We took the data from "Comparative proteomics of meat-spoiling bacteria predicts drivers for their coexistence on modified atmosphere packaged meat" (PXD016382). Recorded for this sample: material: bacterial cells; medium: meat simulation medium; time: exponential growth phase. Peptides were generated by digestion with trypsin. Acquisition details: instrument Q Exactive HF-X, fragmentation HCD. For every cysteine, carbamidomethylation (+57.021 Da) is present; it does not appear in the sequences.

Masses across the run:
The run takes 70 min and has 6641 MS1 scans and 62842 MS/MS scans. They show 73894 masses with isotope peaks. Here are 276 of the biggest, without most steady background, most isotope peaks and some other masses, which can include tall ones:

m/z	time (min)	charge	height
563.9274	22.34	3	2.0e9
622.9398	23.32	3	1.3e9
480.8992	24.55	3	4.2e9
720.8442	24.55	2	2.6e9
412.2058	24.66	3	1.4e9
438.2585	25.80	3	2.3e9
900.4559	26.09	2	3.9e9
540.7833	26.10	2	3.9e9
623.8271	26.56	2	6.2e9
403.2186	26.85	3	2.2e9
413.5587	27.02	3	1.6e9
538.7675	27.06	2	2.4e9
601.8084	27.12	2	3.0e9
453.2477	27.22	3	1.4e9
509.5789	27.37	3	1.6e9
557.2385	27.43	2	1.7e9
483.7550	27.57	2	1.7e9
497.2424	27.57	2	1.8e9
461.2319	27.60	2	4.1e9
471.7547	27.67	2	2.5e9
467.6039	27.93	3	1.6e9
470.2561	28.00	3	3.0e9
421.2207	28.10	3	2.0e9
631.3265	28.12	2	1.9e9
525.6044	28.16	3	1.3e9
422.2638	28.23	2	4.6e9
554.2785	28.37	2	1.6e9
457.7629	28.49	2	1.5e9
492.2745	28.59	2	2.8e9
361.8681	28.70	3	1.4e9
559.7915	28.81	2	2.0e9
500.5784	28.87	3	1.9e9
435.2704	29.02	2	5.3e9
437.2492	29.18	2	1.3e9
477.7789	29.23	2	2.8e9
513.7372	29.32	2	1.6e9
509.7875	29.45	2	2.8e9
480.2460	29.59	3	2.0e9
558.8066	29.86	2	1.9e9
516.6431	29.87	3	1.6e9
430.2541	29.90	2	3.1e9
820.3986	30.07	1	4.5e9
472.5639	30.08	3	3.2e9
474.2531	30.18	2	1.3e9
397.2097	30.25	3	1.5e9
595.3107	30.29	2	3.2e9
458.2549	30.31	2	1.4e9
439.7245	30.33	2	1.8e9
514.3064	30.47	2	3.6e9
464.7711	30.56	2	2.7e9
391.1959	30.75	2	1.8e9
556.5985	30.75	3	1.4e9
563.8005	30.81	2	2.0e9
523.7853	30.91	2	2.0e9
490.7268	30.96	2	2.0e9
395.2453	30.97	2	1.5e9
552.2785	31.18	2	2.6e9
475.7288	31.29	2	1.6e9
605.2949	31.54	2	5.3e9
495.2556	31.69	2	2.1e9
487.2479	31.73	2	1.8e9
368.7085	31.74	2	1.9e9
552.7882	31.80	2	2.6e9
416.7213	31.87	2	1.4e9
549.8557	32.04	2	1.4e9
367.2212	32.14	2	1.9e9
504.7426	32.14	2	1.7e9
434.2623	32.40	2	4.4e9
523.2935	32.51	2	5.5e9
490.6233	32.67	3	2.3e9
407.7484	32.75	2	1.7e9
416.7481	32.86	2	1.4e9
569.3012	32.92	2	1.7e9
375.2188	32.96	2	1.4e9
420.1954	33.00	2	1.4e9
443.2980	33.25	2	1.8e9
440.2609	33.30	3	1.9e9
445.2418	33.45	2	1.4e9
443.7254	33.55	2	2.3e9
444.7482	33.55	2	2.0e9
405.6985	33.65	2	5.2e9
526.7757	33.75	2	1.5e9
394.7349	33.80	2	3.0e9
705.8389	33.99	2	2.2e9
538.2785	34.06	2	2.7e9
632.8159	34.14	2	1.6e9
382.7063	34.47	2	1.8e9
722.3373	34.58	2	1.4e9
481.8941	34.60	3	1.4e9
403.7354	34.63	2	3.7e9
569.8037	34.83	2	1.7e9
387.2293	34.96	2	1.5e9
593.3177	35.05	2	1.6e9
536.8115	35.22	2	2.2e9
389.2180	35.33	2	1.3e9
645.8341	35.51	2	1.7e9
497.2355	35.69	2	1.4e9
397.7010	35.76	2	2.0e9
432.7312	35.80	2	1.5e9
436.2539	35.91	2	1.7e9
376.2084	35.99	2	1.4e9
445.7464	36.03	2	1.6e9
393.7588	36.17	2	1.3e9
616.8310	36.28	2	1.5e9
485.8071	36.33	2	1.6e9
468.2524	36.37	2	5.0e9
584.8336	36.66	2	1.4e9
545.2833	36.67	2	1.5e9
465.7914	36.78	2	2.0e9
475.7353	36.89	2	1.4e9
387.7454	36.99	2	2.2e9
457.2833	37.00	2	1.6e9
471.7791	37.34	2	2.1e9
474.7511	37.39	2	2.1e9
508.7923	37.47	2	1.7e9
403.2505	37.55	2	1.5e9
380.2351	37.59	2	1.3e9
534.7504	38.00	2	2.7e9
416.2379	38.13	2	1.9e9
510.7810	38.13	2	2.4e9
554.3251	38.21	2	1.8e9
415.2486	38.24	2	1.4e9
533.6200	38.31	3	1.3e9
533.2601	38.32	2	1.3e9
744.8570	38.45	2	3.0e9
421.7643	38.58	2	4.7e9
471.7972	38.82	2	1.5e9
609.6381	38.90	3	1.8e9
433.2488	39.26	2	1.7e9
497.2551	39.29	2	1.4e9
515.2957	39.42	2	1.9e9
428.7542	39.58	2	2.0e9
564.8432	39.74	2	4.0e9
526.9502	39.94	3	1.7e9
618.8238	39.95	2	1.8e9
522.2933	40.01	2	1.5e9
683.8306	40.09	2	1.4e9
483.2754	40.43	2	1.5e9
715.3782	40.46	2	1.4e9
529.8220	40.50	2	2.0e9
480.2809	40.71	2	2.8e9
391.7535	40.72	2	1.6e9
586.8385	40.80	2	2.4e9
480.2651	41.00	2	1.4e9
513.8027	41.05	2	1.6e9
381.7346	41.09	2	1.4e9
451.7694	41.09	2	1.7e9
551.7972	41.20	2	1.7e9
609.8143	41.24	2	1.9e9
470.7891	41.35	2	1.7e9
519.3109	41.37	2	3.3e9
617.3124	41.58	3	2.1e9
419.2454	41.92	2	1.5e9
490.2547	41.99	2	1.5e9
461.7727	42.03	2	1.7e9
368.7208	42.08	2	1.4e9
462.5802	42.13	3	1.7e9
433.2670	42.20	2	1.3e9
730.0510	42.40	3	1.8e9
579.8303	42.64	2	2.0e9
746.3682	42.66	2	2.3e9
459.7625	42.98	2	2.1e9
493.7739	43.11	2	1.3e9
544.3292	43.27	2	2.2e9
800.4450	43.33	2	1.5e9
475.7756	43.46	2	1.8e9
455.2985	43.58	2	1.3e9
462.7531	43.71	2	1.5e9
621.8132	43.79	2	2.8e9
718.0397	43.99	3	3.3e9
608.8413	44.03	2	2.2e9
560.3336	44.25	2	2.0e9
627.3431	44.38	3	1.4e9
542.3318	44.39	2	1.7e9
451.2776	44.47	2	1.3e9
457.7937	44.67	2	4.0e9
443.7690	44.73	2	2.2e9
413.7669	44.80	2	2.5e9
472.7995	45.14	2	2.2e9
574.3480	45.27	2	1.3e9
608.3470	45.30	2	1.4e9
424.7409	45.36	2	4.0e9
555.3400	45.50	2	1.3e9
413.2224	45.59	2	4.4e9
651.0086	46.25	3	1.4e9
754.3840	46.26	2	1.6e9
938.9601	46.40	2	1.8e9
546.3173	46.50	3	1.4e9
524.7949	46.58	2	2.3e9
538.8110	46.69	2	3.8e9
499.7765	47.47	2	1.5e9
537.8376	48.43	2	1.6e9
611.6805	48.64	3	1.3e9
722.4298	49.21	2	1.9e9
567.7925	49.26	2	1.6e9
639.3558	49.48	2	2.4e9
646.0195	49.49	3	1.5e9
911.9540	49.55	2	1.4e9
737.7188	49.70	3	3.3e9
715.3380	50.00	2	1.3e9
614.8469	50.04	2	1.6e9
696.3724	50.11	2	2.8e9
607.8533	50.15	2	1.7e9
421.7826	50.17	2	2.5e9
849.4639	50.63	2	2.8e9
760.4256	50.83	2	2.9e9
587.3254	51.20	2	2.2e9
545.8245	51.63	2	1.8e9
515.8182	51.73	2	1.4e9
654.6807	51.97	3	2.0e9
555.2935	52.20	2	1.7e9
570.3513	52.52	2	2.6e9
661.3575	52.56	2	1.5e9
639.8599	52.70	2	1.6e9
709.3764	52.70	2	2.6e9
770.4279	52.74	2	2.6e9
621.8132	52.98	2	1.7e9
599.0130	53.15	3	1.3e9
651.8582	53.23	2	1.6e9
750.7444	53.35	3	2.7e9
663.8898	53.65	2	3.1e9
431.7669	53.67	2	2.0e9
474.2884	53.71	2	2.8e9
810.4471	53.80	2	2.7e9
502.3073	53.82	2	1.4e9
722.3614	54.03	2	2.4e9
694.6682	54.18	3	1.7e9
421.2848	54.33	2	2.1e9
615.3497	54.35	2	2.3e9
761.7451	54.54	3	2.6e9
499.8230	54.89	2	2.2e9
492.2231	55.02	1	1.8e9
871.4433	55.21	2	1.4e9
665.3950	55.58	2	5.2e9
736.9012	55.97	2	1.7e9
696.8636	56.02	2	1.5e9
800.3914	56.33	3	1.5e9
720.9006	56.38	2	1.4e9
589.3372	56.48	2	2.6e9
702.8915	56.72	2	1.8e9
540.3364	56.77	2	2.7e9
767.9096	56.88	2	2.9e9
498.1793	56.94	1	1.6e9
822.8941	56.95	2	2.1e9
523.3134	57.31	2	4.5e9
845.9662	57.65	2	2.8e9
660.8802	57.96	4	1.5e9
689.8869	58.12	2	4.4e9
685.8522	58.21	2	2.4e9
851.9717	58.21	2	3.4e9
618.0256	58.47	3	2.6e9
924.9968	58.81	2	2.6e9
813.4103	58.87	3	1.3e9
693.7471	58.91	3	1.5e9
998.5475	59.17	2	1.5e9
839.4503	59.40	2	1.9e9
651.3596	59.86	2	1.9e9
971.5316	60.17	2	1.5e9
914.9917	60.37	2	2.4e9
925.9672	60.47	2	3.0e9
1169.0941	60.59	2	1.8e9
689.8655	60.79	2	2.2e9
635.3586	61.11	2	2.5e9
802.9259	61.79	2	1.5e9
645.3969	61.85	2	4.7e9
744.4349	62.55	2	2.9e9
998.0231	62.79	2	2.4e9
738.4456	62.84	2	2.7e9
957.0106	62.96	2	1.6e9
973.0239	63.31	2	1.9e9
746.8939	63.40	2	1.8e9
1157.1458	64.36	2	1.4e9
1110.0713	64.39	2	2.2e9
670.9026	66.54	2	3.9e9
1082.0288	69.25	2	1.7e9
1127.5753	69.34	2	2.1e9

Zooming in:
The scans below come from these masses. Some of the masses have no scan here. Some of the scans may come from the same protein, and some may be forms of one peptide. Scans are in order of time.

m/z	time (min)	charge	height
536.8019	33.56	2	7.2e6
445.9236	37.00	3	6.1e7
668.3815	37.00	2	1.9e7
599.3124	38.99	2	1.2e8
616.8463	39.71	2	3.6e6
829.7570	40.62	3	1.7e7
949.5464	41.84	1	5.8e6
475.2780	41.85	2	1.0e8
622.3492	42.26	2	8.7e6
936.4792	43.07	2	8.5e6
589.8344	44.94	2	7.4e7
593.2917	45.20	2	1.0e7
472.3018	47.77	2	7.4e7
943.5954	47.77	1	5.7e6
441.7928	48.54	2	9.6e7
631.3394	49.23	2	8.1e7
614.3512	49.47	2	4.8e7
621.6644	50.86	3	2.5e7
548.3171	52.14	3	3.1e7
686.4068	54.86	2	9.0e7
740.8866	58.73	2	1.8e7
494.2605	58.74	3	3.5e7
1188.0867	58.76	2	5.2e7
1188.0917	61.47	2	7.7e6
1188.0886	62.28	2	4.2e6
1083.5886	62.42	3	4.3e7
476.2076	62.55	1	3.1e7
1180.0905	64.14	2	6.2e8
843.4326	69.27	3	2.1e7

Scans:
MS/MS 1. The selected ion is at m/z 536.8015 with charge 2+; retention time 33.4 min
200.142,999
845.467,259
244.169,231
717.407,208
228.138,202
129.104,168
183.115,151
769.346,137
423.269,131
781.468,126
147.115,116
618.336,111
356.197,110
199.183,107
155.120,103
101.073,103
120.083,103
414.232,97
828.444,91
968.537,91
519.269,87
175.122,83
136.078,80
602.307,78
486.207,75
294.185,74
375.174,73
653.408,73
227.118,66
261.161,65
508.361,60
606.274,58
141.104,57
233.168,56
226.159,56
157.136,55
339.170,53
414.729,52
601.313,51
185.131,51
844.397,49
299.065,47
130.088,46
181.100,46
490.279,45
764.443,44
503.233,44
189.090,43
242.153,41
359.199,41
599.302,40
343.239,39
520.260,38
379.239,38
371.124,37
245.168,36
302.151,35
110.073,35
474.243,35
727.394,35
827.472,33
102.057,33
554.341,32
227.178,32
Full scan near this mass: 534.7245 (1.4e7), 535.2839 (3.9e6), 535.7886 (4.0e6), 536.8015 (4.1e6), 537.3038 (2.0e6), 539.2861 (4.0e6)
Peak assignments: 101.073 imm. Q; 129.104 y1-H2O+; 130.088 y1-NH3+; 147.115 y1+; 200.142 a2+; 226.159 y2-H2O+; 228.138 b2+; 242.153 IQ internal; 244.169 y2+; 339.170 b3-NH3+; 343.239 y3+; 356.197 b3+; 375.174 VQM[+15.9949] internal; 474.243 VQM[+15.9949]V internal; 490.279 y4+; 503.233 QVQM[+15.9949] internal; 554.341 y5-CH4SO+; 601.313 y5-NH3+; 618.336 y5+; 653.408 y6-CH4SO+; 717.407 y6+; 781.468 y7-CH4SO+; 828.444 y7-NH3+; 845.467 y7+
Likeliest peptide: NIQVQM[+15.9949]VPK (confidence 0.99)
Protein: 23S rRNA (Guanosine(2251)-2'-O)-methyltransferase RlmB (rlmB, A0AAW9K8E5)

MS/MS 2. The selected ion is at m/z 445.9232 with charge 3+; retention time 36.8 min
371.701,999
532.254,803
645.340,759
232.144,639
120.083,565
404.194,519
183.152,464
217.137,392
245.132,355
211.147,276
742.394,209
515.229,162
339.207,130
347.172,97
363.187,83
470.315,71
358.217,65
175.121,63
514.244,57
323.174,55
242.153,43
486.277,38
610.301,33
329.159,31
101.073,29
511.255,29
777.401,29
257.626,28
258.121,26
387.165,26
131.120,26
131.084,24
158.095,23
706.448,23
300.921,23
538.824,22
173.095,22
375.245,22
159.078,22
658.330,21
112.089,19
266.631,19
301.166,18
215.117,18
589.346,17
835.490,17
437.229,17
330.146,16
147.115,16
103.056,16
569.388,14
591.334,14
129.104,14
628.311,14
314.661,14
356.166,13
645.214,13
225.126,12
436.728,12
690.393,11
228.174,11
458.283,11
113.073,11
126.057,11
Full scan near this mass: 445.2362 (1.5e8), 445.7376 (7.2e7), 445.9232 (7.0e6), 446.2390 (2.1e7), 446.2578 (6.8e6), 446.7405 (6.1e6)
Peak assignments: 112.089 imm. R-NH3; 131.084 a2+; 158.095 y1-NH3+; 159.078 b2+; 175.121 y1+; 470.315 y4+; 538.824 y10++; 569.388 y5+; 589.346 y11++; 706.448 y6+; 835.490 y7+
Likeliest peptide: ASTGAIEHVPVVR (confidence 0.90)
Protein: 23S rRNA (Guanosine(2251)-2'-O)-methyltransferase RlmB (rlmB, A0AAW9K8E5)

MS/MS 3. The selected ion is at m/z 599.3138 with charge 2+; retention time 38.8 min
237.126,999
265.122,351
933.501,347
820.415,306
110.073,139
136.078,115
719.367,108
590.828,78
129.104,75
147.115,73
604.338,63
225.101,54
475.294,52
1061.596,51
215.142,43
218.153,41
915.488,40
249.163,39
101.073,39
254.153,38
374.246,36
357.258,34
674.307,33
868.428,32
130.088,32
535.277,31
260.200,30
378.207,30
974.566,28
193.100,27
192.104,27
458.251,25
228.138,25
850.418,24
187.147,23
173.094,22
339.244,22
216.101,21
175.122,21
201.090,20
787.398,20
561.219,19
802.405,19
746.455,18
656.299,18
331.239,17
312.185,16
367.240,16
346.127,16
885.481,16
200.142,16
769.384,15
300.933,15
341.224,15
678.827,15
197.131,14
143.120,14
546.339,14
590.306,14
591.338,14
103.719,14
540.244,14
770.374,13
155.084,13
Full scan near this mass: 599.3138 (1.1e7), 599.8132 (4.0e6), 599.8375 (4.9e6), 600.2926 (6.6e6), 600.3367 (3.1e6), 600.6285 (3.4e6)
Peak assignments: 129.104 y1-H2O+; 130.088 y1-NH3+; 136.078 imm. Y; 147.115 y1+; 187.147 LT-CO internal; 197.131 LT-H2O internal; 200.142 NI-CO internal; 215.142 LT internal; 216.101 TN internal; 228.138 NI internal; 237.126 a2+; 260.200 y2+; 265.122 b2+; 346.127 TDE internal; 374.246 y3+; 378.207 b3+; 458.251 y8-H2O++; 475.294 y4+; 590.306 precursor-H2O++; 604.338 y5+; 719.367 y6+; 802.405 y7-H2O+; 820.415 y7+; 915.488 y8-H2O+; 933.501 y8+
Likeliest peptide: TYLTDETNIK (confidence 0.99)
Protein: Phosphate acyltransferase (plsX, A0AAW9K0L1)
Probably mixed in: HSDLSISQIAK [z=2] - 218.153 y2+; 225.101 b2+; 331.239 y3+; 746.455 y7+; 868.428 b8+; 974.566 y9+; 1061.596 y10+

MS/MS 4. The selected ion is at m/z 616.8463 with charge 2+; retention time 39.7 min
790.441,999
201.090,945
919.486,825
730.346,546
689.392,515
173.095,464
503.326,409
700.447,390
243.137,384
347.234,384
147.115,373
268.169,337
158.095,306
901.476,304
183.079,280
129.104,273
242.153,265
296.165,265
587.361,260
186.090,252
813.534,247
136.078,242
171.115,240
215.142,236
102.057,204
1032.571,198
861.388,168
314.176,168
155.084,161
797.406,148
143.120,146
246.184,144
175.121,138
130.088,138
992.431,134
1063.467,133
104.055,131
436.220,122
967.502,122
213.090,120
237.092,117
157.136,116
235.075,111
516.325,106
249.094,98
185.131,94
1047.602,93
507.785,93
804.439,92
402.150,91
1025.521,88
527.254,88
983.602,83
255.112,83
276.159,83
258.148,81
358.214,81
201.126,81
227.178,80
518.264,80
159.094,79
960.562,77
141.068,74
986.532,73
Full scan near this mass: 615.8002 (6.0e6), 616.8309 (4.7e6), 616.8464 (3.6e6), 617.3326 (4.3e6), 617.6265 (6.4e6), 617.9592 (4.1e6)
Peak assignments: 104.055 imm. M; 129.104 y1-H2O+; 130.088 y1-NH3+; 147.115 y1+; 158.095 a2+; 186.090 b2+; 246.184 y2+; 255.112 b3-H2O+; 402.150 b4-H2O+; 516.325 y5+; 587.361 y6+; 700.447 y7+; 813.534 y8+; 960.562 y9+; 983.602 y10-CH4SO+; 1047.602 y10+
Likeliest peptide: NASM[+15.9949]ILAAQAVK (confidence 0.99)
Protein: Phosphate acyltransferase (plsX, A0AAW9K0L1)
Probably mixed in: EAIETADGVTVK [z=2] - 201.090 b2+; 314.176 b3+; 347.234 y3+; 503.326 y5+; 689.392 y7+; 790.441 y8+; 919.486 y9+; 1032.571 y10+

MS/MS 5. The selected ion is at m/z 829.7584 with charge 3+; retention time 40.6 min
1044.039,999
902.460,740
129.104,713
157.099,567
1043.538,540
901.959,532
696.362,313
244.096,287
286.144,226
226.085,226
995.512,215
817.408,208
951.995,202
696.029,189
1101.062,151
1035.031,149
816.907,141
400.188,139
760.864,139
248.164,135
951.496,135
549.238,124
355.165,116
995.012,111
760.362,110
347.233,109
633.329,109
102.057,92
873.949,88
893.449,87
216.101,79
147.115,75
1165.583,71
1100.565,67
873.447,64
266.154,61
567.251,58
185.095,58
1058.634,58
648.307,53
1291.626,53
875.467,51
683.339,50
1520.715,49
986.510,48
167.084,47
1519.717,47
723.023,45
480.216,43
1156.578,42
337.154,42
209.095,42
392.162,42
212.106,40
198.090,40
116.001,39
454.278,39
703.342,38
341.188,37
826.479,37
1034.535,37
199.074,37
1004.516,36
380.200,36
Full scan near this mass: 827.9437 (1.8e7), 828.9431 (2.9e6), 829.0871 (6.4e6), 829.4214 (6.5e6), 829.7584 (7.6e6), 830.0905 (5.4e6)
Peak assignments: 102.057 imm. E; 129.104 a2+; 147.115 y1+; 157.099 b2+; 167.084 PS-H2O internal; 185.095 PS internal; 212.106 NP internal; 216.101 EN-CO internal; 226.085 EN-H2O internal; 244.096 EN internal; 248.164 y2+; 286.144 b3+; 341.188 PSVG internal; 347.233 y3+; 400.188 b4+; 480.216 b5-NH3+; 567.251 b6-NH3+; 633.329 y6+; 683.339 b7+; 703.342 y13++; 760.362 y14++; 760.864 y14++ isotope; 816.907 y15++; 817.408 y15++ isotope; 873.447 y16++; 873.949 y16++ isotope; 875.467 y8+; 893.449 y17-NH3++; 901.959 y17++; 902.460 y17++ isotope; 951.496 y18++; 951.995 y18++ isotope; 986.510 y9-H2O+; 995.012 y19++; 995.512 y19++ isotope; 1004.516 y9+; 1034.535 y20-H2O++; 1035.031 y20-NH3++; 1043.538 y20++; 1044.039 y20++ isotope; 1100.565 y21++; 1101.062 y21++ isotope; 1156.578 y22-NH3++; 1291.626 y12+; 1519.717 y14+; 1520.715 y14+ isotope
Likeliest peptide: GVENPSVGLLNNGTEENKGNDVTK selected as M+2 (confidence 0.99)
Protein: Phosphate acyltransferase (plsX, A0AAW9K0L1)

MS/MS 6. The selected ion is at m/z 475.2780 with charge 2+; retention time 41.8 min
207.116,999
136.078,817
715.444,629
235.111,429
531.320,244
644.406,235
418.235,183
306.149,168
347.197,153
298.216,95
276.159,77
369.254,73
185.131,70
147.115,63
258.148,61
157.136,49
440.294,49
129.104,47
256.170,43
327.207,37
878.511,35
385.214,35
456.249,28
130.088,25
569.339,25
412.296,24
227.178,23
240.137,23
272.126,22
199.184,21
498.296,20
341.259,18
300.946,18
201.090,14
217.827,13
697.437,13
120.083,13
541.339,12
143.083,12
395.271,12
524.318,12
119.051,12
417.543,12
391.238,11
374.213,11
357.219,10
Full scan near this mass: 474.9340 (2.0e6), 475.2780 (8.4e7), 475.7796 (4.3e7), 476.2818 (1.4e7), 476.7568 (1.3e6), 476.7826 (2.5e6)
Peak assignments: 129.104 y1-H2O+; 130.088 y1-NH3+; 136.078 imm. Y; 143.083 AA internal; 147.115 y1+; 157.136 AL-CO internal; 185.131 AL internal; 199.184 LL-CO internal; 201.090 AE internal; 207.116 a2+; 227.178 LL internal; 235.111 b2+; 256.170 LAA internal; 258.148 y2-H2O+; 272.126 AAE internal; 276.159 y2+; 298.216 ALL internal; 306.149 b3+; 347.197 y3+; 369.254 ALLA internal; 385.214 LAAE internal; 418.235 y4+; 531.320 y5+; 644.406 y6+; 697.437 y7-H2O+; 715.444 y7+; 878.511 y8+
Likeliest peptide: AYALLAAEK (confidence 0.99)
Protein: Phosphate acyltransferase (plsX, A0AAW9K0L1)

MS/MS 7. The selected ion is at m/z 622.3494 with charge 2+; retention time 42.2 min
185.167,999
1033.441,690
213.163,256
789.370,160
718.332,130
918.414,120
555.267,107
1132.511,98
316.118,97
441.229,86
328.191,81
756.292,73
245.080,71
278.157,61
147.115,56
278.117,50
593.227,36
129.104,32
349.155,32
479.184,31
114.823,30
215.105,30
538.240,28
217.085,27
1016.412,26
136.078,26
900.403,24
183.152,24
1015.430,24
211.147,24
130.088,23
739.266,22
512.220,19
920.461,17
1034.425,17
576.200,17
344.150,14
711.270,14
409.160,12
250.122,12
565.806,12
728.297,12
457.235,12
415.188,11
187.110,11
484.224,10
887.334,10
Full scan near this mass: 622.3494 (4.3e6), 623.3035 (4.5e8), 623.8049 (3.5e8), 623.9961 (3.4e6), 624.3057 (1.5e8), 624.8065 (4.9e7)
Peak assignments: 130.088 y1-NH3+; 147.115 y1+; 183.152 a2+; 187.110 y2-NH3+; 211.147 b2+; 565.806 y11++; 920.461 y9+
Likeliest peptide: LPIAVVM[+15.9949]GNEGK (confidence 0.90)
Protein: 23S rRNA (Guanosine(2251)-2'-O)-methyltransferase RlmB (rlmB, A0AAW9K8E5)

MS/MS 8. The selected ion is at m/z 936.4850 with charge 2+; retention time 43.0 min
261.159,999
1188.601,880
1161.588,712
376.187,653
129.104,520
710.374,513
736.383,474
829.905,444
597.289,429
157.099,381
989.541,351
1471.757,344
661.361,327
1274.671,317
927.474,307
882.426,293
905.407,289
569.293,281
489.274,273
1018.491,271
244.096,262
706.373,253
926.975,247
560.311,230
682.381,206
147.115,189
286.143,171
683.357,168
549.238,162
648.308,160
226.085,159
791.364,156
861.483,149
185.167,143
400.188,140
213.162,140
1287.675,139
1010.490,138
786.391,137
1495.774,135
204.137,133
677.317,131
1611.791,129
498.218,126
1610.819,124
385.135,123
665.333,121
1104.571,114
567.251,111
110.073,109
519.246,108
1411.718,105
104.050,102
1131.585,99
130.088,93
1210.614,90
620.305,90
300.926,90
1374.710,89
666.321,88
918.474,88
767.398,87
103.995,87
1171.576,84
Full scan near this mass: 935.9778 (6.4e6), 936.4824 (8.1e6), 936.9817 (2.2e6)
Peak assignments: 129.104 a2+; 130.088 y1-NH3+; 147.115 y1+; 157.099 b2+; 261.159 y2+; 286.143 b3+; 400.188 b4+; 519.246 y4+; 567.251 b6-NH3+; 665.333 b7-H2O+; 666.321 b7-NH3+; 677.317 y6+; 736.383 y14++; 791.364 y7+; 905.407 y8+; 926.975 precursor-H2O++; 927.474 precursor-H2O++ isotope; 1018.491 y9+; 1131.585 y10+; 1171.576 y11-NH3+; 1188.601 y11+; 1287.675 y12+; 1374.710 y13+; 1471.757 y14+
Likeliest peptide: GVENPSVGLLNNGTEENK selected as M+1 (confidence 0.90)
Protein: Phosphate acyltransferase (plsX, A0AAW9K0L1)

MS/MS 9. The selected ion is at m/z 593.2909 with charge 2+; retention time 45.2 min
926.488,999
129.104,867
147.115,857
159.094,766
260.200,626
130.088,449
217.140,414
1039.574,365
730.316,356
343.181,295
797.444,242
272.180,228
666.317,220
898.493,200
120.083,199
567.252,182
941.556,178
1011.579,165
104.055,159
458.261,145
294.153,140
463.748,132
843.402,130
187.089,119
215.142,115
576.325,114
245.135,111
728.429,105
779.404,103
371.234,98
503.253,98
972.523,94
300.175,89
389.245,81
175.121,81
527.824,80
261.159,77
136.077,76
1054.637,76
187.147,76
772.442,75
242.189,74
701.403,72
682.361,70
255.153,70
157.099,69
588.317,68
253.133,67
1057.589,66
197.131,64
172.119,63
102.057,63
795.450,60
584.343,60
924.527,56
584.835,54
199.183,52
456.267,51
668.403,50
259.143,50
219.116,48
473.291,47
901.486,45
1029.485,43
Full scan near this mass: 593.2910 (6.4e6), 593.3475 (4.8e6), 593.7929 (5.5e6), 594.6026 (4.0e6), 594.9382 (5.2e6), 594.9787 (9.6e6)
Peak assignments: 104.055 imm. M; 129.104 a2+; 130.088 y1-NH3+; 136.077 imm. Y; 147.115 y1+; 157.099 b2+; 159.094 imm. W; 294.153 y2+; 343.181 b3+; 456.267 b4+; 503.253 y5-CH4SO+; 567.252 y5+; 666.317 y6-CH4SO+; 730.316 y6+; 779.404 y7-CH4SO+; 843.402 y7+; 1029.485 y8+
Likeliest peptide: GVWLYGTDM[+15.9949]K (confidence 0.99)
Protein: 23S rRNA (Guanosine(2251)-2'-O)-methyltransferase RlmB (rlmB, A0AAW9K8E5)
Probably mixed in: LTAEAIDAGGIR [z=2] - 175.121 y1+; 215.142 b2+; 473.291 y5+; 588.317 y6+; 701.403 y7+; 772.442 y8+; 901.486 y9+; 972.523 y10+

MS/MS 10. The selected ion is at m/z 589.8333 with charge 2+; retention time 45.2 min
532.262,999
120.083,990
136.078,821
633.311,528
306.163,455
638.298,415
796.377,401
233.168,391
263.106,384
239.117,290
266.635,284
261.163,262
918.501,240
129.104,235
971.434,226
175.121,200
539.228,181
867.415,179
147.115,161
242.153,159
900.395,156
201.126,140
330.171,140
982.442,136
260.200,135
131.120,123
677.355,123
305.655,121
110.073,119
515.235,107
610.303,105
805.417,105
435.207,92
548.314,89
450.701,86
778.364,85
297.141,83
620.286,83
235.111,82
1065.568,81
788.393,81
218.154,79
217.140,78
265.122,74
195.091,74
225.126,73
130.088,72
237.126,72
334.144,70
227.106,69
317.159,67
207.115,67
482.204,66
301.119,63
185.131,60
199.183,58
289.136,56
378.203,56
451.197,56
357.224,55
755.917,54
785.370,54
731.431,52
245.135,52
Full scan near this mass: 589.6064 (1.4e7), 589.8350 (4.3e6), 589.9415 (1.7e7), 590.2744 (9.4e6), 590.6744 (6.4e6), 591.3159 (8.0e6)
Peak assignments: 120.083 imm. F; 129.104 y1-H2O+; 130.088 y1-NH3+; 147.115 y1+; 233.168 a2+; 261.163 b2+; 378.203 y4+; 548.314 y6+; 677.355 y7+; 788.393 y8-NH3+; 805.417 y8+; 918.501 y9+; 1065.568 y10+
Likeliest peptide: IFLQEGLSGSK (confidence 0.99)
Protein: 23S rRNA (Guanosine(2251)-2'-O)-methyltransferase RlmB (rlmB, A0AAW9K8E5)

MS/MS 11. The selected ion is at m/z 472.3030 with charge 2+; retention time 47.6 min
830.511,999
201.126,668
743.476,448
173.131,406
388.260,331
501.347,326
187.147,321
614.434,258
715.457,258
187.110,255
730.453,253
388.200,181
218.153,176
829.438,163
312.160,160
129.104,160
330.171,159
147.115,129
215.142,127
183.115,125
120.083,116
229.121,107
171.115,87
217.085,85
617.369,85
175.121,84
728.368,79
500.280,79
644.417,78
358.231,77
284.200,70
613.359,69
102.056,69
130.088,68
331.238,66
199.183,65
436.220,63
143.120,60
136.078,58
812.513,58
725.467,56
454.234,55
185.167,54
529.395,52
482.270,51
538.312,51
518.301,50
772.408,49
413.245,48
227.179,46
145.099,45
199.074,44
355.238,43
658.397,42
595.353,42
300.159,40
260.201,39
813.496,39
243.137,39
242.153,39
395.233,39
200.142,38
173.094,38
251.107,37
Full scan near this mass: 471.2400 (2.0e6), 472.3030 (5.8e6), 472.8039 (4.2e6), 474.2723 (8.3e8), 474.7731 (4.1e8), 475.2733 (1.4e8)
Peak assignments: 102.056 imm. E; 129.104 y1-H2O+; 130.088 y1-NH3+; 143.120 LG-CO internal; 147.115 y1+; 171.115 LG internal; 173.131 a2+; 183.115 b2-H2O+; 199.074 SE-H2O internal; 199.183 IL-CO internal; 200.142 y2-H2O+; 201.126 b2+; 215.142 EI-CO internal; 217.085 SE internal; 218.153 y2+; 227.179 IL internal; 242.153 GLA internal; 243.137 EI internal; 284.200 ILG internal; 312.160 b3-H2O+; 330.171 b3+; 331.238 y3+; 355.238 LGLA internal; 388.260 y4+; 413.245 EILG internal; 501.347 y5+; 595.353 b6-H2O+; 613.359 b6+; 614.434 y6+; 725.467 y7-H2O+; 743.476 y7+; 830.511 y8+
Likeliest peptide: ISEILGLAK (confidence 0.99)
Protein: 23S rRNA (Guanosine(2251)-2'-O)-methyltransferase RlmB (rlmB, A0AAW9K8E5)

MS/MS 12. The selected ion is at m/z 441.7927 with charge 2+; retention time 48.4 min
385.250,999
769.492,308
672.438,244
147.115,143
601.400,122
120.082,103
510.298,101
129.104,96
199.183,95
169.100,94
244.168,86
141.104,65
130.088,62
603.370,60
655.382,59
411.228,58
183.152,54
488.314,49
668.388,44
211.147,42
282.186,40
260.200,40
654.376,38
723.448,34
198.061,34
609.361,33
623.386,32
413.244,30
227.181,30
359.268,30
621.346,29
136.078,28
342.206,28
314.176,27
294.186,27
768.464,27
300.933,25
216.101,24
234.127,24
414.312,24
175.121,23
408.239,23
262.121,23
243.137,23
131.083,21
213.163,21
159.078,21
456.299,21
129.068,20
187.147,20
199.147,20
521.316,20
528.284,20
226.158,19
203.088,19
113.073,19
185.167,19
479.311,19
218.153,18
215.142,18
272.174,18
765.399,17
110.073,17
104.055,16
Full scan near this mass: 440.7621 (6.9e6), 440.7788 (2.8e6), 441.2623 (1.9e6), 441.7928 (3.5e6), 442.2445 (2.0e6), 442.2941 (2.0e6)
Peak assignments: 129.104 y1-H2O+; 130.088 y1-NH3+; 141.104 PA-CO internal; 147.115 y1+; 169.100 PA internal; 183.152 a2+; 185.167 VL-CO internal; 211.147 b2+; 213.163 VL internal; 215.142 IE-CO internal; 243.137 IE internal; 260.200 y2+; 282.186 b3+; 314.176 AIE internal; 342.206 IEV internal; 359.268 y3+; 385.250 y7++; 411.228 PAIE internal; 413.244 AIEV internal; 488.314 y4+; 510.298 PAIEV internal; 601.400 y5+; 623.386 b6+; 672.438 y6+; 769.492 y7+
Likeliest peptide: IPAIEVLK (confidence 0.99)
Protein: 23S rRNA (Guanosine(2251)-2'-O)-methyltransferase RlmB (rlmB, A0AAW9K8E5)

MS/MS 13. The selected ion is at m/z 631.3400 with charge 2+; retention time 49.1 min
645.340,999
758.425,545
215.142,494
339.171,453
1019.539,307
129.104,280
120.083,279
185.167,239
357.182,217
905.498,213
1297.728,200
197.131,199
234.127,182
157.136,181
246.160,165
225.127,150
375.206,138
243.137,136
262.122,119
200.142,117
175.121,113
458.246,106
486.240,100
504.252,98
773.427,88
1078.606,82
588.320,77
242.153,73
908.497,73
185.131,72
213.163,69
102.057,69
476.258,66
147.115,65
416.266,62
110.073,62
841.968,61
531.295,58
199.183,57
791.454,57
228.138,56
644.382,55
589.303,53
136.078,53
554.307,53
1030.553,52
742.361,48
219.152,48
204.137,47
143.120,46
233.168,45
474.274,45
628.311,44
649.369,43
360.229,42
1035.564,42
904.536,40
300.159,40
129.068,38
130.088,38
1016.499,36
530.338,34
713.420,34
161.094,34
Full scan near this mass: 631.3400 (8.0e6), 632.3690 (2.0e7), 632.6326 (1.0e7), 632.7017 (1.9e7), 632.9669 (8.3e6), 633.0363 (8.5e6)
Peak assignments: 102.057 a1+; 120.083 imm. F; 175.121 y1+; 200.142 IN-CO internal; 215.142 a2+; 225.127 b2-H2O+; 228.138 IN internal; 234.127 NF-CO internal; 243.137 b2+; 246.160 y2+; 262.122 NF internal; 300.159 VEA internal; 339.171 b3-H2O+; 357.182 b3+; 375.206 y3+; 474.274 y4+; 476.258 a4+; 486.240 b4-H2O+; 504.252 b4+; 588.320 y5+; 628.311 y6-NH3+; 645.340 y6+; 758.425 y7+; 905.498 y8+; 1019.539 y9+
Likeliest peptide: EINFIGNVEAR (confidence 0.99)
Protein: Phosphate acyltransferase (plsX, A0AAW9K0L1)

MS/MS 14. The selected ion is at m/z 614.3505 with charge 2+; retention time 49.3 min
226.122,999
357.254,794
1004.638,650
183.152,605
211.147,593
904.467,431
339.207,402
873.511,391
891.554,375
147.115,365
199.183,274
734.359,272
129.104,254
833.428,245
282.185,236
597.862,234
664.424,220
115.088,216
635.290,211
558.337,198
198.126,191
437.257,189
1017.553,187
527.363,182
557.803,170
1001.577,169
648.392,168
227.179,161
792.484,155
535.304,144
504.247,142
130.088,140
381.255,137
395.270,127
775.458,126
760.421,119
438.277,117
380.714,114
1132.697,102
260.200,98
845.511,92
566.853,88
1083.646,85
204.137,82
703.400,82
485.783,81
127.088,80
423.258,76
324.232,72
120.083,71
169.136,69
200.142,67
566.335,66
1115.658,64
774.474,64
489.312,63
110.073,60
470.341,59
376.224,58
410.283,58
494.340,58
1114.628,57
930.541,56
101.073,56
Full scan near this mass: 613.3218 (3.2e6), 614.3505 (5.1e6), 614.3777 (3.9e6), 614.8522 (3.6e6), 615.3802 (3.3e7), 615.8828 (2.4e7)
Against scan 7, the neutral mass is about 16.00 Da lighter. Recurring here: that scan's b2+ and y1+. Shifted by that mass, divided by the ion's charge: that scan's y9+ to 904.467, y11++ to 557.803.
Peak assignments: 129.104 y1-H2O+; 130.088 y1-NH3+; 147.115 y1+; 183.152 a2+; 204.137 y2+; 211.147 b2+; 282.185 PIA internal; 324.232 b3+; 381.255 PIAV internal; 395.270 b4+; 494.340 b5+; 504.247 y5+; 557.803 y11++; 635.290 y6+; 734.359 y7+; 833.428 y8+; 904.467 y9+; 1017.553 y10+
Likeliest peptide: LPIAVVMGNEGK (confidence 0.99)
Protein: 23S rRNA (Guanosine(2251)-2'-O)-methyltransferase RlmB (rlmB, A0AAW9K8E5)

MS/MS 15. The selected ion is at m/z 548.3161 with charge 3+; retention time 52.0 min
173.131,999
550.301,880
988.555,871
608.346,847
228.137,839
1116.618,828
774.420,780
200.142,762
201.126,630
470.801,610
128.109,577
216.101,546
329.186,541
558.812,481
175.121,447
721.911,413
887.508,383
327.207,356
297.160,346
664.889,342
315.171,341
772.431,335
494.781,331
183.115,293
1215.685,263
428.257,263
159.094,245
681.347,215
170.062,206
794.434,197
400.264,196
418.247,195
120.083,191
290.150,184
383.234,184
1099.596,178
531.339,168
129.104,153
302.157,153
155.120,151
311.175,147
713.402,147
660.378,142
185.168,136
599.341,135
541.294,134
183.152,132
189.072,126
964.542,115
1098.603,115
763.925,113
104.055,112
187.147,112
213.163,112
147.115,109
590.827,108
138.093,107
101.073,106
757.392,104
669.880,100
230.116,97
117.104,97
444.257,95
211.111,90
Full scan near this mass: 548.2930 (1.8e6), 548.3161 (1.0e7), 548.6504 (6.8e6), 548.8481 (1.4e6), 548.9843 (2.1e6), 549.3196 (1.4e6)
Peak assignments: 101.073 imm. Q; 173.131 a2+; 175.121 y1+; 183.115 b2-H2O+; 185.168 LV-CO internal; 200.142 NL-CO internal; 201.126 b2+; 213.163 LV internal; 216.101 TN internal; 228.137 NL internal; 230.116 QT internal; 290.150 y2+; 297.160 b3-H2O+; 311.175 TNL-H2O internal; 315.171 b3+; 327.207 NLV internal; 329.186 TNL internal; 400.264 a4+; 418.247 y3+; 428.257 b4+; 444.257 y7++; 494.781 y8++; 550.301 y9-NH3++; 558.812 y9++; 599.341 y10-H2O++; 608.346 y10++; 660.378 y5+; 664.889 y11++; 713.402 y12-NH3++; 721.911 y12++; 757.392 y6-NH3+; 763.925 y13-NH3++; 772.431 y13++; 774.420 y6+; 887.508 y7+; 988.555 y8+; 1098.603 y9-H2O+; 1099.596 y9-NH3+; 1116.618 y9+; 1215.685 y10+
Likeliest peptide: VTNLVQTINELKDR (confidence 0.99)
Protein: 23S rRNA (Guanosine(2251)-2'-O)-methyltransferase RlmB (rlmB, A0AAW9K8E5)

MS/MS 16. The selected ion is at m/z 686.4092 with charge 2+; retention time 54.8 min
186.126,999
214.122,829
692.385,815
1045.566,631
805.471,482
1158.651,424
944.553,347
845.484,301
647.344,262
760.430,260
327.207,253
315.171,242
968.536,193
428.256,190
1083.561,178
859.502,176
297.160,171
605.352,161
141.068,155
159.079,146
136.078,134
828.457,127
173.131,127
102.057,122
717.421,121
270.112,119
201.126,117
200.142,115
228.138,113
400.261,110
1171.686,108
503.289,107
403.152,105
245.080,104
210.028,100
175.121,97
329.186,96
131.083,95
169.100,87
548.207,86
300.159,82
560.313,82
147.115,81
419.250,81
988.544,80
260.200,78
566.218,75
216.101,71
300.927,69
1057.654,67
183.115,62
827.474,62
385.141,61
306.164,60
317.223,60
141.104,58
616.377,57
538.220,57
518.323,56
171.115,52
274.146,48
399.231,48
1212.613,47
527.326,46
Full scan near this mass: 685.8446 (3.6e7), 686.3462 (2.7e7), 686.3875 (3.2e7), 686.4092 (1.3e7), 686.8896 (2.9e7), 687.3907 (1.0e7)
Against scan 15, the neutral mass is about 271.12 Da lighter. Recurring here: scan 15's b2+, b3+ and b4+. Shifted by that mass: that scan's y6+ to 503.289 (y4+ here), y7+ to 616.377 (y5+ here), y8+ to 717.421 (y6+ here), y9+ to 845.484 (y7+ here), y10+ to 944.553 (y8+ here).
Peak assignments: 102.057 imm. E; 147.115 y1+; 173.131 a2+; 183.115 b2-H2O+; 201.126 b2+; 260.200 y2+; 297.160 b3-H2O+; 315.171 b3+; 327.207 NLV internal; 329.186 TNL internal; 400.261 a4+; 428.256 b4+; 503.289 y4+; 527.326 b5+; 616.377 y5+; 717.421 y6+; 827.474 y7-H2O+; 828.457 y7-NH3+; 845.484 y7+; 944.553 y8+; 1171.686 y10+
Likeliest peptide: VTNLVQTINELK (confidence 0.90)
Protein: 23S rRNA (Guanosine(2251)-2'-O)-methyltransferase RlmB (rlmB, A0AAW9K8E5)
Probably mixed in: GTEDYISSVLMR [z=2] - 159.079 b2+; 175.121 y1+; 306.164 y2+; 403.152 b4+; 419.250 y3+; 518.323 y4+; 566.218 b5+; 605.352 y5+; 692.385 y6+; 805.471 y7+; 968.536 y8+; 1083.561 y9+; 1212.613 y10+

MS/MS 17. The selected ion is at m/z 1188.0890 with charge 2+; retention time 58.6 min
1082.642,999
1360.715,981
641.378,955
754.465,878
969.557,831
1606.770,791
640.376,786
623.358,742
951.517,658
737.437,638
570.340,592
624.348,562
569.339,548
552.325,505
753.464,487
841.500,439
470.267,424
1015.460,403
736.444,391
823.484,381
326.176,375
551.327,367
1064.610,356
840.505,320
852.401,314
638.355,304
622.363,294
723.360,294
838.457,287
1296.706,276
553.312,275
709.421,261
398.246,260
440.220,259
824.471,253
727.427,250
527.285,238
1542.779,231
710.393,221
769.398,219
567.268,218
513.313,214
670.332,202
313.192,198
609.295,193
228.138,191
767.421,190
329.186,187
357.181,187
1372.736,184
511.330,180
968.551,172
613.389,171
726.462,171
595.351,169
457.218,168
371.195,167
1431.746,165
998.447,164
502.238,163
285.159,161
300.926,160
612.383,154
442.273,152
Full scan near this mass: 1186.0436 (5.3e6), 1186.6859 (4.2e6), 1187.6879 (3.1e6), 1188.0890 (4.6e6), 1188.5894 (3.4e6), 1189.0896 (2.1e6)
Peak assignments: 442.273 a5+; 470.267 b5+; 567.268 y5+; 723.360 y7+; 852.401 y8+; 1015.460 b11+; 1296.706 y13-CH4SO+; 1360.715 y13+; 1431.746 y14+
Likeliest peptide: IAVDAMGGDNAPQAIVEGVMM[+15.9949]AAK (confidence 0.55) / IAVDAMGGDNAPQAIVEGVM[+15.9949]MAAK (confidence 0.35)
The fragments leave the site open.
Protein: Phosphate acyltransferase (plsX, A0AAW9K0L1)

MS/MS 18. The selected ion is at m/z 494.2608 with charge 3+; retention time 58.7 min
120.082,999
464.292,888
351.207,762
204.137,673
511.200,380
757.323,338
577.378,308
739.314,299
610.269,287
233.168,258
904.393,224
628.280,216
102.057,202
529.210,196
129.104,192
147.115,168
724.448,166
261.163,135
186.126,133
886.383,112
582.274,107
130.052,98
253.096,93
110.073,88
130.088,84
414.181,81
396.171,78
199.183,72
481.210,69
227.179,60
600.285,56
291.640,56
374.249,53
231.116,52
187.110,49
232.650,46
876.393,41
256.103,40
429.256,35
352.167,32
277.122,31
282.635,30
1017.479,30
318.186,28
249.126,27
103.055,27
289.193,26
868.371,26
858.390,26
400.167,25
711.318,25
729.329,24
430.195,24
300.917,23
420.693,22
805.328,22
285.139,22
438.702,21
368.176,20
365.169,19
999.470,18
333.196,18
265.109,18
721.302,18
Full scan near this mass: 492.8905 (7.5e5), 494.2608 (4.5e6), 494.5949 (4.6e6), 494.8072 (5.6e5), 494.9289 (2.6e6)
Peak assignments: 102.057 a1+; 110.073 imm. H; 120.082 imm. F; 129.104 y1-H2O+; 130.088 y1-NH3+; 147.115 y1+; 186.126 y2-H2O+; 187.110 y2-NH3+; 199.183 IL-CO internal; 204.137 y2+; 227.179 IL internal; 232.650 y4++; 233.168 FI-CO internal; 249.126 a2+; 253.096 HD internal; 256.103 b4-H2O++; 261.163 FI internal; 265.109 b4++; 277.122 b2+; 285.139 FH internal; 289.193 y5++; 318.186 LFG internal; 333.196 y3-H2O+; 351.207 y3+; 352.167 HDV internal; 374.249 FIL internal; 396.171 b3-H2O+; 400.167 FHD internal; 414.181 b3+; 464.292 y4+; 481.210 HDVE internal; 511.200 b4-H2O+; 529.210 b4+; 577.378 y5+; 600.285 a5+; 610.269 b5-H2O+; 628.280 b5+; 724.448 y6+; 729.329 a6+; 739.314 b6-H2O+; 757.323 b6+; 886.383 b7-H2O+; 904.393 b7+; 999.470 b8-H2O+; 1017.479 b8+
Likeliest peptide: EFHDVEFILFGK (confidence 0.99)
Protein: Phosphate acyltransferase (plsX, A0AAW9K0L1)

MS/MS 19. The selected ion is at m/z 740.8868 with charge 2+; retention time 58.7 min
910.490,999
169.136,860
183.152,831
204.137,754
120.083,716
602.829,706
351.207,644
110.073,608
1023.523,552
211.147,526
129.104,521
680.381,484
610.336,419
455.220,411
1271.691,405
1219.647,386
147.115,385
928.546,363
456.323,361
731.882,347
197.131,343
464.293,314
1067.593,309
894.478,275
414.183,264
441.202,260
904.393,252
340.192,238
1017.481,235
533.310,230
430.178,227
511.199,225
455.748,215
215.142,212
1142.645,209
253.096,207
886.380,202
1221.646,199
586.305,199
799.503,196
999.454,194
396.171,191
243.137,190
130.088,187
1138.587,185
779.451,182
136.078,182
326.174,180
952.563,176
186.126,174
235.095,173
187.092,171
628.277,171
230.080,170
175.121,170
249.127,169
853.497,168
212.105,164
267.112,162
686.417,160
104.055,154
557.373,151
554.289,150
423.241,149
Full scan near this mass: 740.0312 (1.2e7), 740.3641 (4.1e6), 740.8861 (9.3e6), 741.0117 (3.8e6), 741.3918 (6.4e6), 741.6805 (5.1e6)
Same neutral mass as scan 18, in a different charge state and at about the same time. The peaks in common include that scan's b3+, b5+, b7+, b8+, y1+, y2+, y3+ and y4+.
Peak assignments: 110.073 imm. H; 120.083 imm. F; 129.104 y1-H2O+; 130.088 y1-NH3+; 147.115 y1+; 186.126 y2-H2O+; 204.137 y2+; 249.127 a2+; 351.207 y3+; 396.171 b3-H2O+; 414.183 b3+; 464.293 y4+; 511.199 b4-H2O+; 602.829 y10++; 628.277 b5+; 731.882 precursor-H2O++; 853.497 y7+; 886.380 b7-H2O+; 904.393 b7+; 952.563 y8+; 1017.481 b8+; 1067.593 y9+
Likeliest peptide: EFHDVEFILFGK (confidence 0.99)
Protein: Phosphate acyltransferase (plsX, A0AAW9K0L1)
Probably mixed in: EHYPFFM[+15.9949]DPMPNLYFTR [z=3] - 175.121 y1+; 267.112 b2+; 423.241 y3+; 430.178 b3+; 586.305 y4+; 910.490 y7+; 1138.587 y9+

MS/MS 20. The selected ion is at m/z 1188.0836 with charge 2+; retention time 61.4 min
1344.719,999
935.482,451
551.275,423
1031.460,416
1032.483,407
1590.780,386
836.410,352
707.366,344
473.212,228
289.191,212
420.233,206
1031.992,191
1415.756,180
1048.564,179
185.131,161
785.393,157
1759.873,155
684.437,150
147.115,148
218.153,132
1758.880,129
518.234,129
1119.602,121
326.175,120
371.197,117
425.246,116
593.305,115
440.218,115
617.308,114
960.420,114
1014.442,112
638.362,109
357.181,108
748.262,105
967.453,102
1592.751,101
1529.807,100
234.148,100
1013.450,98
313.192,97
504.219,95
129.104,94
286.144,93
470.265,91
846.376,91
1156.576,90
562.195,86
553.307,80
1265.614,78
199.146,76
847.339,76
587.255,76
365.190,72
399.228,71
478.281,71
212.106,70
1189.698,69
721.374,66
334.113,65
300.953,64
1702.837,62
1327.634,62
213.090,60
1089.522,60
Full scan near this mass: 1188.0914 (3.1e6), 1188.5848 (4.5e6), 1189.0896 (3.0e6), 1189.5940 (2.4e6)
Peak assignments: 129.104 y1-H2O+; 147.115 y1+; 185.131 b2+; 218.153 y2+; 286.144 AVD internal; 289.191 y3+; 313.192 QAI internal; 334.113 DAM[+15.9949] internal; 357.181 AVDA internal; 399.228 b4+; 420.233 y4+; 470.265 b5+; 551.275 y5+; 553.307 b6-CH4SO+; 617.308 b6+; 638.362 PQAIVE internal; 707.366 y7+; 836.410 y8+; 846.376 b9+; 935.482 y9+; 960.420 b10+; 1013.450 b11-H2O+; 1031.460 b11+; 1048.564 y10+; 1119.602 y11+; 1344.719 y13+; 1415.756 y14+; 1529.807 y15+; 1758.880 y18+; 1759.873 y18+ isotope
Likeliest peptide: IAVDAM[+15.9949]GGDNAPQAIVEGVMMAAK (confidence 0.90)
Protein: Phosphate acyltransferase (plsX, A0AAW9K0L1)

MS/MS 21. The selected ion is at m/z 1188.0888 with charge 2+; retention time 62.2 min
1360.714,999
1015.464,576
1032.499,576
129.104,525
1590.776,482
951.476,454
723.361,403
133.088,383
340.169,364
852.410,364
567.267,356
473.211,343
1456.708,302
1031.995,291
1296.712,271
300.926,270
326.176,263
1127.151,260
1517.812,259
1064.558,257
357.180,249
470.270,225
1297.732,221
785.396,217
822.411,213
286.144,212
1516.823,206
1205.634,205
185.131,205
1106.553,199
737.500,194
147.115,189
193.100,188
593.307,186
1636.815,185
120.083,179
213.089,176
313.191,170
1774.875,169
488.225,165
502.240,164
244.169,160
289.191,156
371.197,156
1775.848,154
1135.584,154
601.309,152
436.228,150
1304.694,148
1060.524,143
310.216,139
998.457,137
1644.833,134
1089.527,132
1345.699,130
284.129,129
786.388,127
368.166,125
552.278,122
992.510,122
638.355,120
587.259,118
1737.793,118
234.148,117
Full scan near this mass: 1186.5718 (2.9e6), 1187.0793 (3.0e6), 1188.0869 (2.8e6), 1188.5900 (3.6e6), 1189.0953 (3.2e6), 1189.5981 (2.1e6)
The same precursor as scan 20. A modification may sit on another residue here, which would move the fragments between the two sites. The peaks in common include scan 20's b2+, b5+, y1+ and y3+.
Peak assignments: 129.104 y1-H2O+; 147.115 y1+; 185.131 b2+; 286.144 AVD internal; 289.191 y3+; 313.191 QAI internal; 357.180 AVDA internal; 436.228 y4+; 470.270 b5+; 567.267 y5+; 601.309 b6+; 638.355 PQAIVE internal; 723.361 y7+; 852.410 y8+; 951.476 y9+; 1015.464 b11+; 1064.558 y10+; 1296.712 y13-CH4SO+; 1360.714 y13+; 1774.875 y18+
Likeliest peptide: IAVDAMGGDNAPQAIVEGVMM[+15.9949]AAK (confidence 0.98)
Protein: Phosphate acyltransferase (plsX, A0AAW9K0L1)

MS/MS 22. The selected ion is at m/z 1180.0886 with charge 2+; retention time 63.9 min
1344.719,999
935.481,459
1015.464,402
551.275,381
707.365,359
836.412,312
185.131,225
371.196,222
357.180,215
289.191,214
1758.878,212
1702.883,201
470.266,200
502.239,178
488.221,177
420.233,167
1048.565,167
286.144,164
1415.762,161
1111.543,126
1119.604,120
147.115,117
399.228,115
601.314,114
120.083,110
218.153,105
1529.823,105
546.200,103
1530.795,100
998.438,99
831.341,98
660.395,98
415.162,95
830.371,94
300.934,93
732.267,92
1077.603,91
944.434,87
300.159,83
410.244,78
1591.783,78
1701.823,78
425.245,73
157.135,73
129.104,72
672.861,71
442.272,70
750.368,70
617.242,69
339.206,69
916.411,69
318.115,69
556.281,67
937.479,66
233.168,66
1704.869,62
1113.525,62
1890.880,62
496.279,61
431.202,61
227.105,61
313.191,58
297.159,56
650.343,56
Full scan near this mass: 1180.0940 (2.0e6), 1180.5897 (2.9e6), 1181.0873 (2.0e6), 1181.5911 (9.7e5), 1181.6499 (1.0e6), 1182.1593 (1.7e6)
Against scan 20, the neutral mass is about 15.99 Da lighter. Recurring here: that scan's y7+, y8+, y9+, y10+, y11+, y13+, y14+ and y18+. Shifted by that mass: scan 20's b6+ to 601.314, b10+ to 944.434, b11+ to 1015.464.
Peak assignments: 129.104 y1-H2O+; 147.115 y1+; 157.135 a2+; 185.131 b2+; 218.153 y2+; 286.144 AVD internal; 289.191 y3+; 297.159 APQ internal; 313.191 QAI internal; 318.115 DAM internal; 357.180 AVDA internal; 399.228 b4+; 410.244 PQAI internal; 420.233 y4+; 442.272 a5+; 470.266 b5+; 551.275 y5+; 601.314 b6+; 650.343 y6+; 672.861 y13++; 707.365 y7+; 836.412 y8+; 935.481 y9+; 944.434 b10+; 998.438 b11-NH3+; 1015.464 b11+; 1048.565 y10+; 1119.604 y11+; 1344.719 y13+; 1415.762 y14+; 1758.878 y18+
Likeliest peptide: IAVDAMGGDNAPQAIVEGVMMAAK (confidence 0.99)
Protein: Phosphate acyltransferase (plsX, A0AAW9K0L1)

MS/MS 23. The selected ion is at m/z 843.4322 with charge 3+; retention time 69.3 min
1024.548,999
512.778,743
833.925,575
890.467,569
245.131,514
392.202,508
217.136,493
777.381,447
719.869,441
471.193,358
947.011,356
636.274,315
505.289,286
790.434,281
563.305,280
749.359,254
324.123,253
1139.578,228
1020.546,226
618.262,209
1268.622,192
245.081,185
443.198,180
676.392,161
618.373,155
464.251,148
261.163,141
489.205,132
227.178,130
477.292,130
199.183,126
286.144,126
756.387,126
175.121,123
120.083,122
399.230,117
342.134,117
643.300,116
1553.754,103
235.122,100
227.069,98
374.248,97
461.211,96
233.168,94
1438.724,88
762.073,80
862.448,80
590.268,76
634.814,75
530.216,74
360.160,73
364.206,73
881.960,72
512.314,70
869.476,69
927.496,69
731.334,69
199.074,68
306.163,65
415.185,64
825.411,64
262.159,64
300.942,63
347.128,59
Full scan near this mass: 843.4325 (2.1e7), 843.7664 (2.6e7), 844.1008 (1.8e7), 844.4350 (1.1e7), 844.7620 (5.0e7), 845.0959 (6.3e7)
Peak assignments: 120.083 imm. F; 175.121 y1+; 199.183 II-CO internal; 227.069 b2-H2O+; 227.178 II internal; 233.168 FI-CO internal; 235.122 PH internal; 245.081 b2+; 245.131 y4-NH3++; 261.163 FI internal; 286.144 LDG internal; 306.163 y2+; 324.123 b3-H2O+; 342.134 b3+; 360.160 DPF internal; 374.248 FII internal; 392.202 PFF internal; 399.230 ILDG internal; 415.185 DGLE internal; 461.211 a4+; 464.251 y8++; 471.193 b4-H2O+; 489.205 b4+; 505.289 PFFI internal; 512.778 y9++; 563.305 y5+; 618.262 b5-H2O+; 618.373 PFFII internal; 634.814 y11++; 636.274 b5+; 676.392 y6+; 719.869 y13++; 749.359 b6+; 762.073 y20+++; 777.381 y14++; 790.434 y7+; 825.411 y15-NH3++; 833.925 y15++; 862.448 b7+; 881.960 y16-NH3++; 890.467 y16++; 927.496 y8+; 947.011 y17++; 1020.546 y18++; 1024.548 y9+; 1139.578 y10+; 1268.622 y11+; 1438.724 y13+; 1553.754 y14+
Likeliest peptide: EDPFFIILDGLEDPHNLGSIMR (confidence 0.99)
Protein: 23S rRNA (Guanosine(2251)-2'-O)-methyltransferase RlmB (rlmB, A0AAW9K8E5)

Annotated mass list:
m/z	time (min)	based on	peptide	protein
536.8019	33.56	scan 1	NIQVQM[+15.9949]VPK	rlmB
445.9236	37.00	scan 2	ASTGAIEHVPVVR	rlmB
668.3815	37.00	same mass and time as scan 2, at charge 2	ASTGAIEHVPVVR	rlmB
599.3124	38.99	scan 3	TYLTDETNIK	plsX
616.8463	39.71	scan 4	NASM[+15.9949]ILAAQAVK	plsX
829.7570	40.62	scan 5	GVENPSVGLLNNGTEENKGNDVTK selected as M+2	plsX
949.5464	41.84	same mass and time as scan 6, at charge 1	AYALLAAEK	plsX
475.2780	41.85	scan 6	AYALLAAEK	plsX
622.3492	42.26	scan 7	LPIAVVM[+15.9949]GNEGK	rlmB
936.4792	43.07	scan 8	GVENPSVGLLNNGTEENK selected as M+1	plsX
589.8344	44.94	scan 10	IFLQEGLSGSK	rlmB
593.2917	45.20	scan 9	GVWLYGTDM[+15.9949]K	rlmB
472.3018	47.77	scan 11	ISEILGLAK	rlmB
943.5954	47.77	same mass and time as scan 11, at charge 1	ISEILGLAK	rlmB
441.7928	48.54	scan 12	IPAIEVLK	rlmB
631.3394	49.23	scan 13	EINFIGNVEAR	plsX
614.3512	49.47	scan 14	LPIAVVMGNEGK	rlmB
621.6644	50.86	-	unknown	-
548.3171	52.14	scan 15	VTNLVQTINELKDR	rlmB
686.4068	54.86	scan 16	VTNLVQTINELK	rlmB
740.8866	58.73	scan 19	EFHDVEFILFGK	plsX
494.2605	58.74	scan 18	EFHDVEFILFGK	plsX
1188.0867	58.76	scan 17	IAVDAMGGDNAPQAIVEGVMM[+15.9949]AAK (site uncertain)	plsX
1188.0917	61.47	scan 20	IAVDAM[+15.9949]GGDNAPQAIVEGVMMAAK	plsX
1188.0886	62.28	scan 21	IAVDAMGGDNAPQAIVEGVMM[+15.9949]AAK	plsX
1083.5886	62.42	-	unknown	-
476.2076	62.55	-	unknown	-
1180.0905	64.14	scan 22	IAVDAMGGDNAPQAIVEGVMMAAK	plsX
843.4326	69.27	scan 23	EDPFFIILDGLEDPHNLGSIMR	rlmB

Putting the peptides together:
- Scans 1, 2, 7, 9, 10, 11, 12, 14, 15, 16 and 23: 10 peptides of 23S rRNA (Guanosine(2251)-2'-O)-methyltransferase RlmB (rlmB, A0AAW9K8E5). These scans cover residues 17-24, 32-51, 54-62, 101-122, 149-185 and 196-207 of its 252 residues.
- Scans 3, 4, 5, 6, 8, 13, 17, 18, 19, 20, 21 and 22: 8 peptides of Phosphate acyltransferase (plsX, A0AAW9K0L1). These scans cover residues 3-38, 44-53, 76-87, 168-191 and 193-212 of its 346 residues.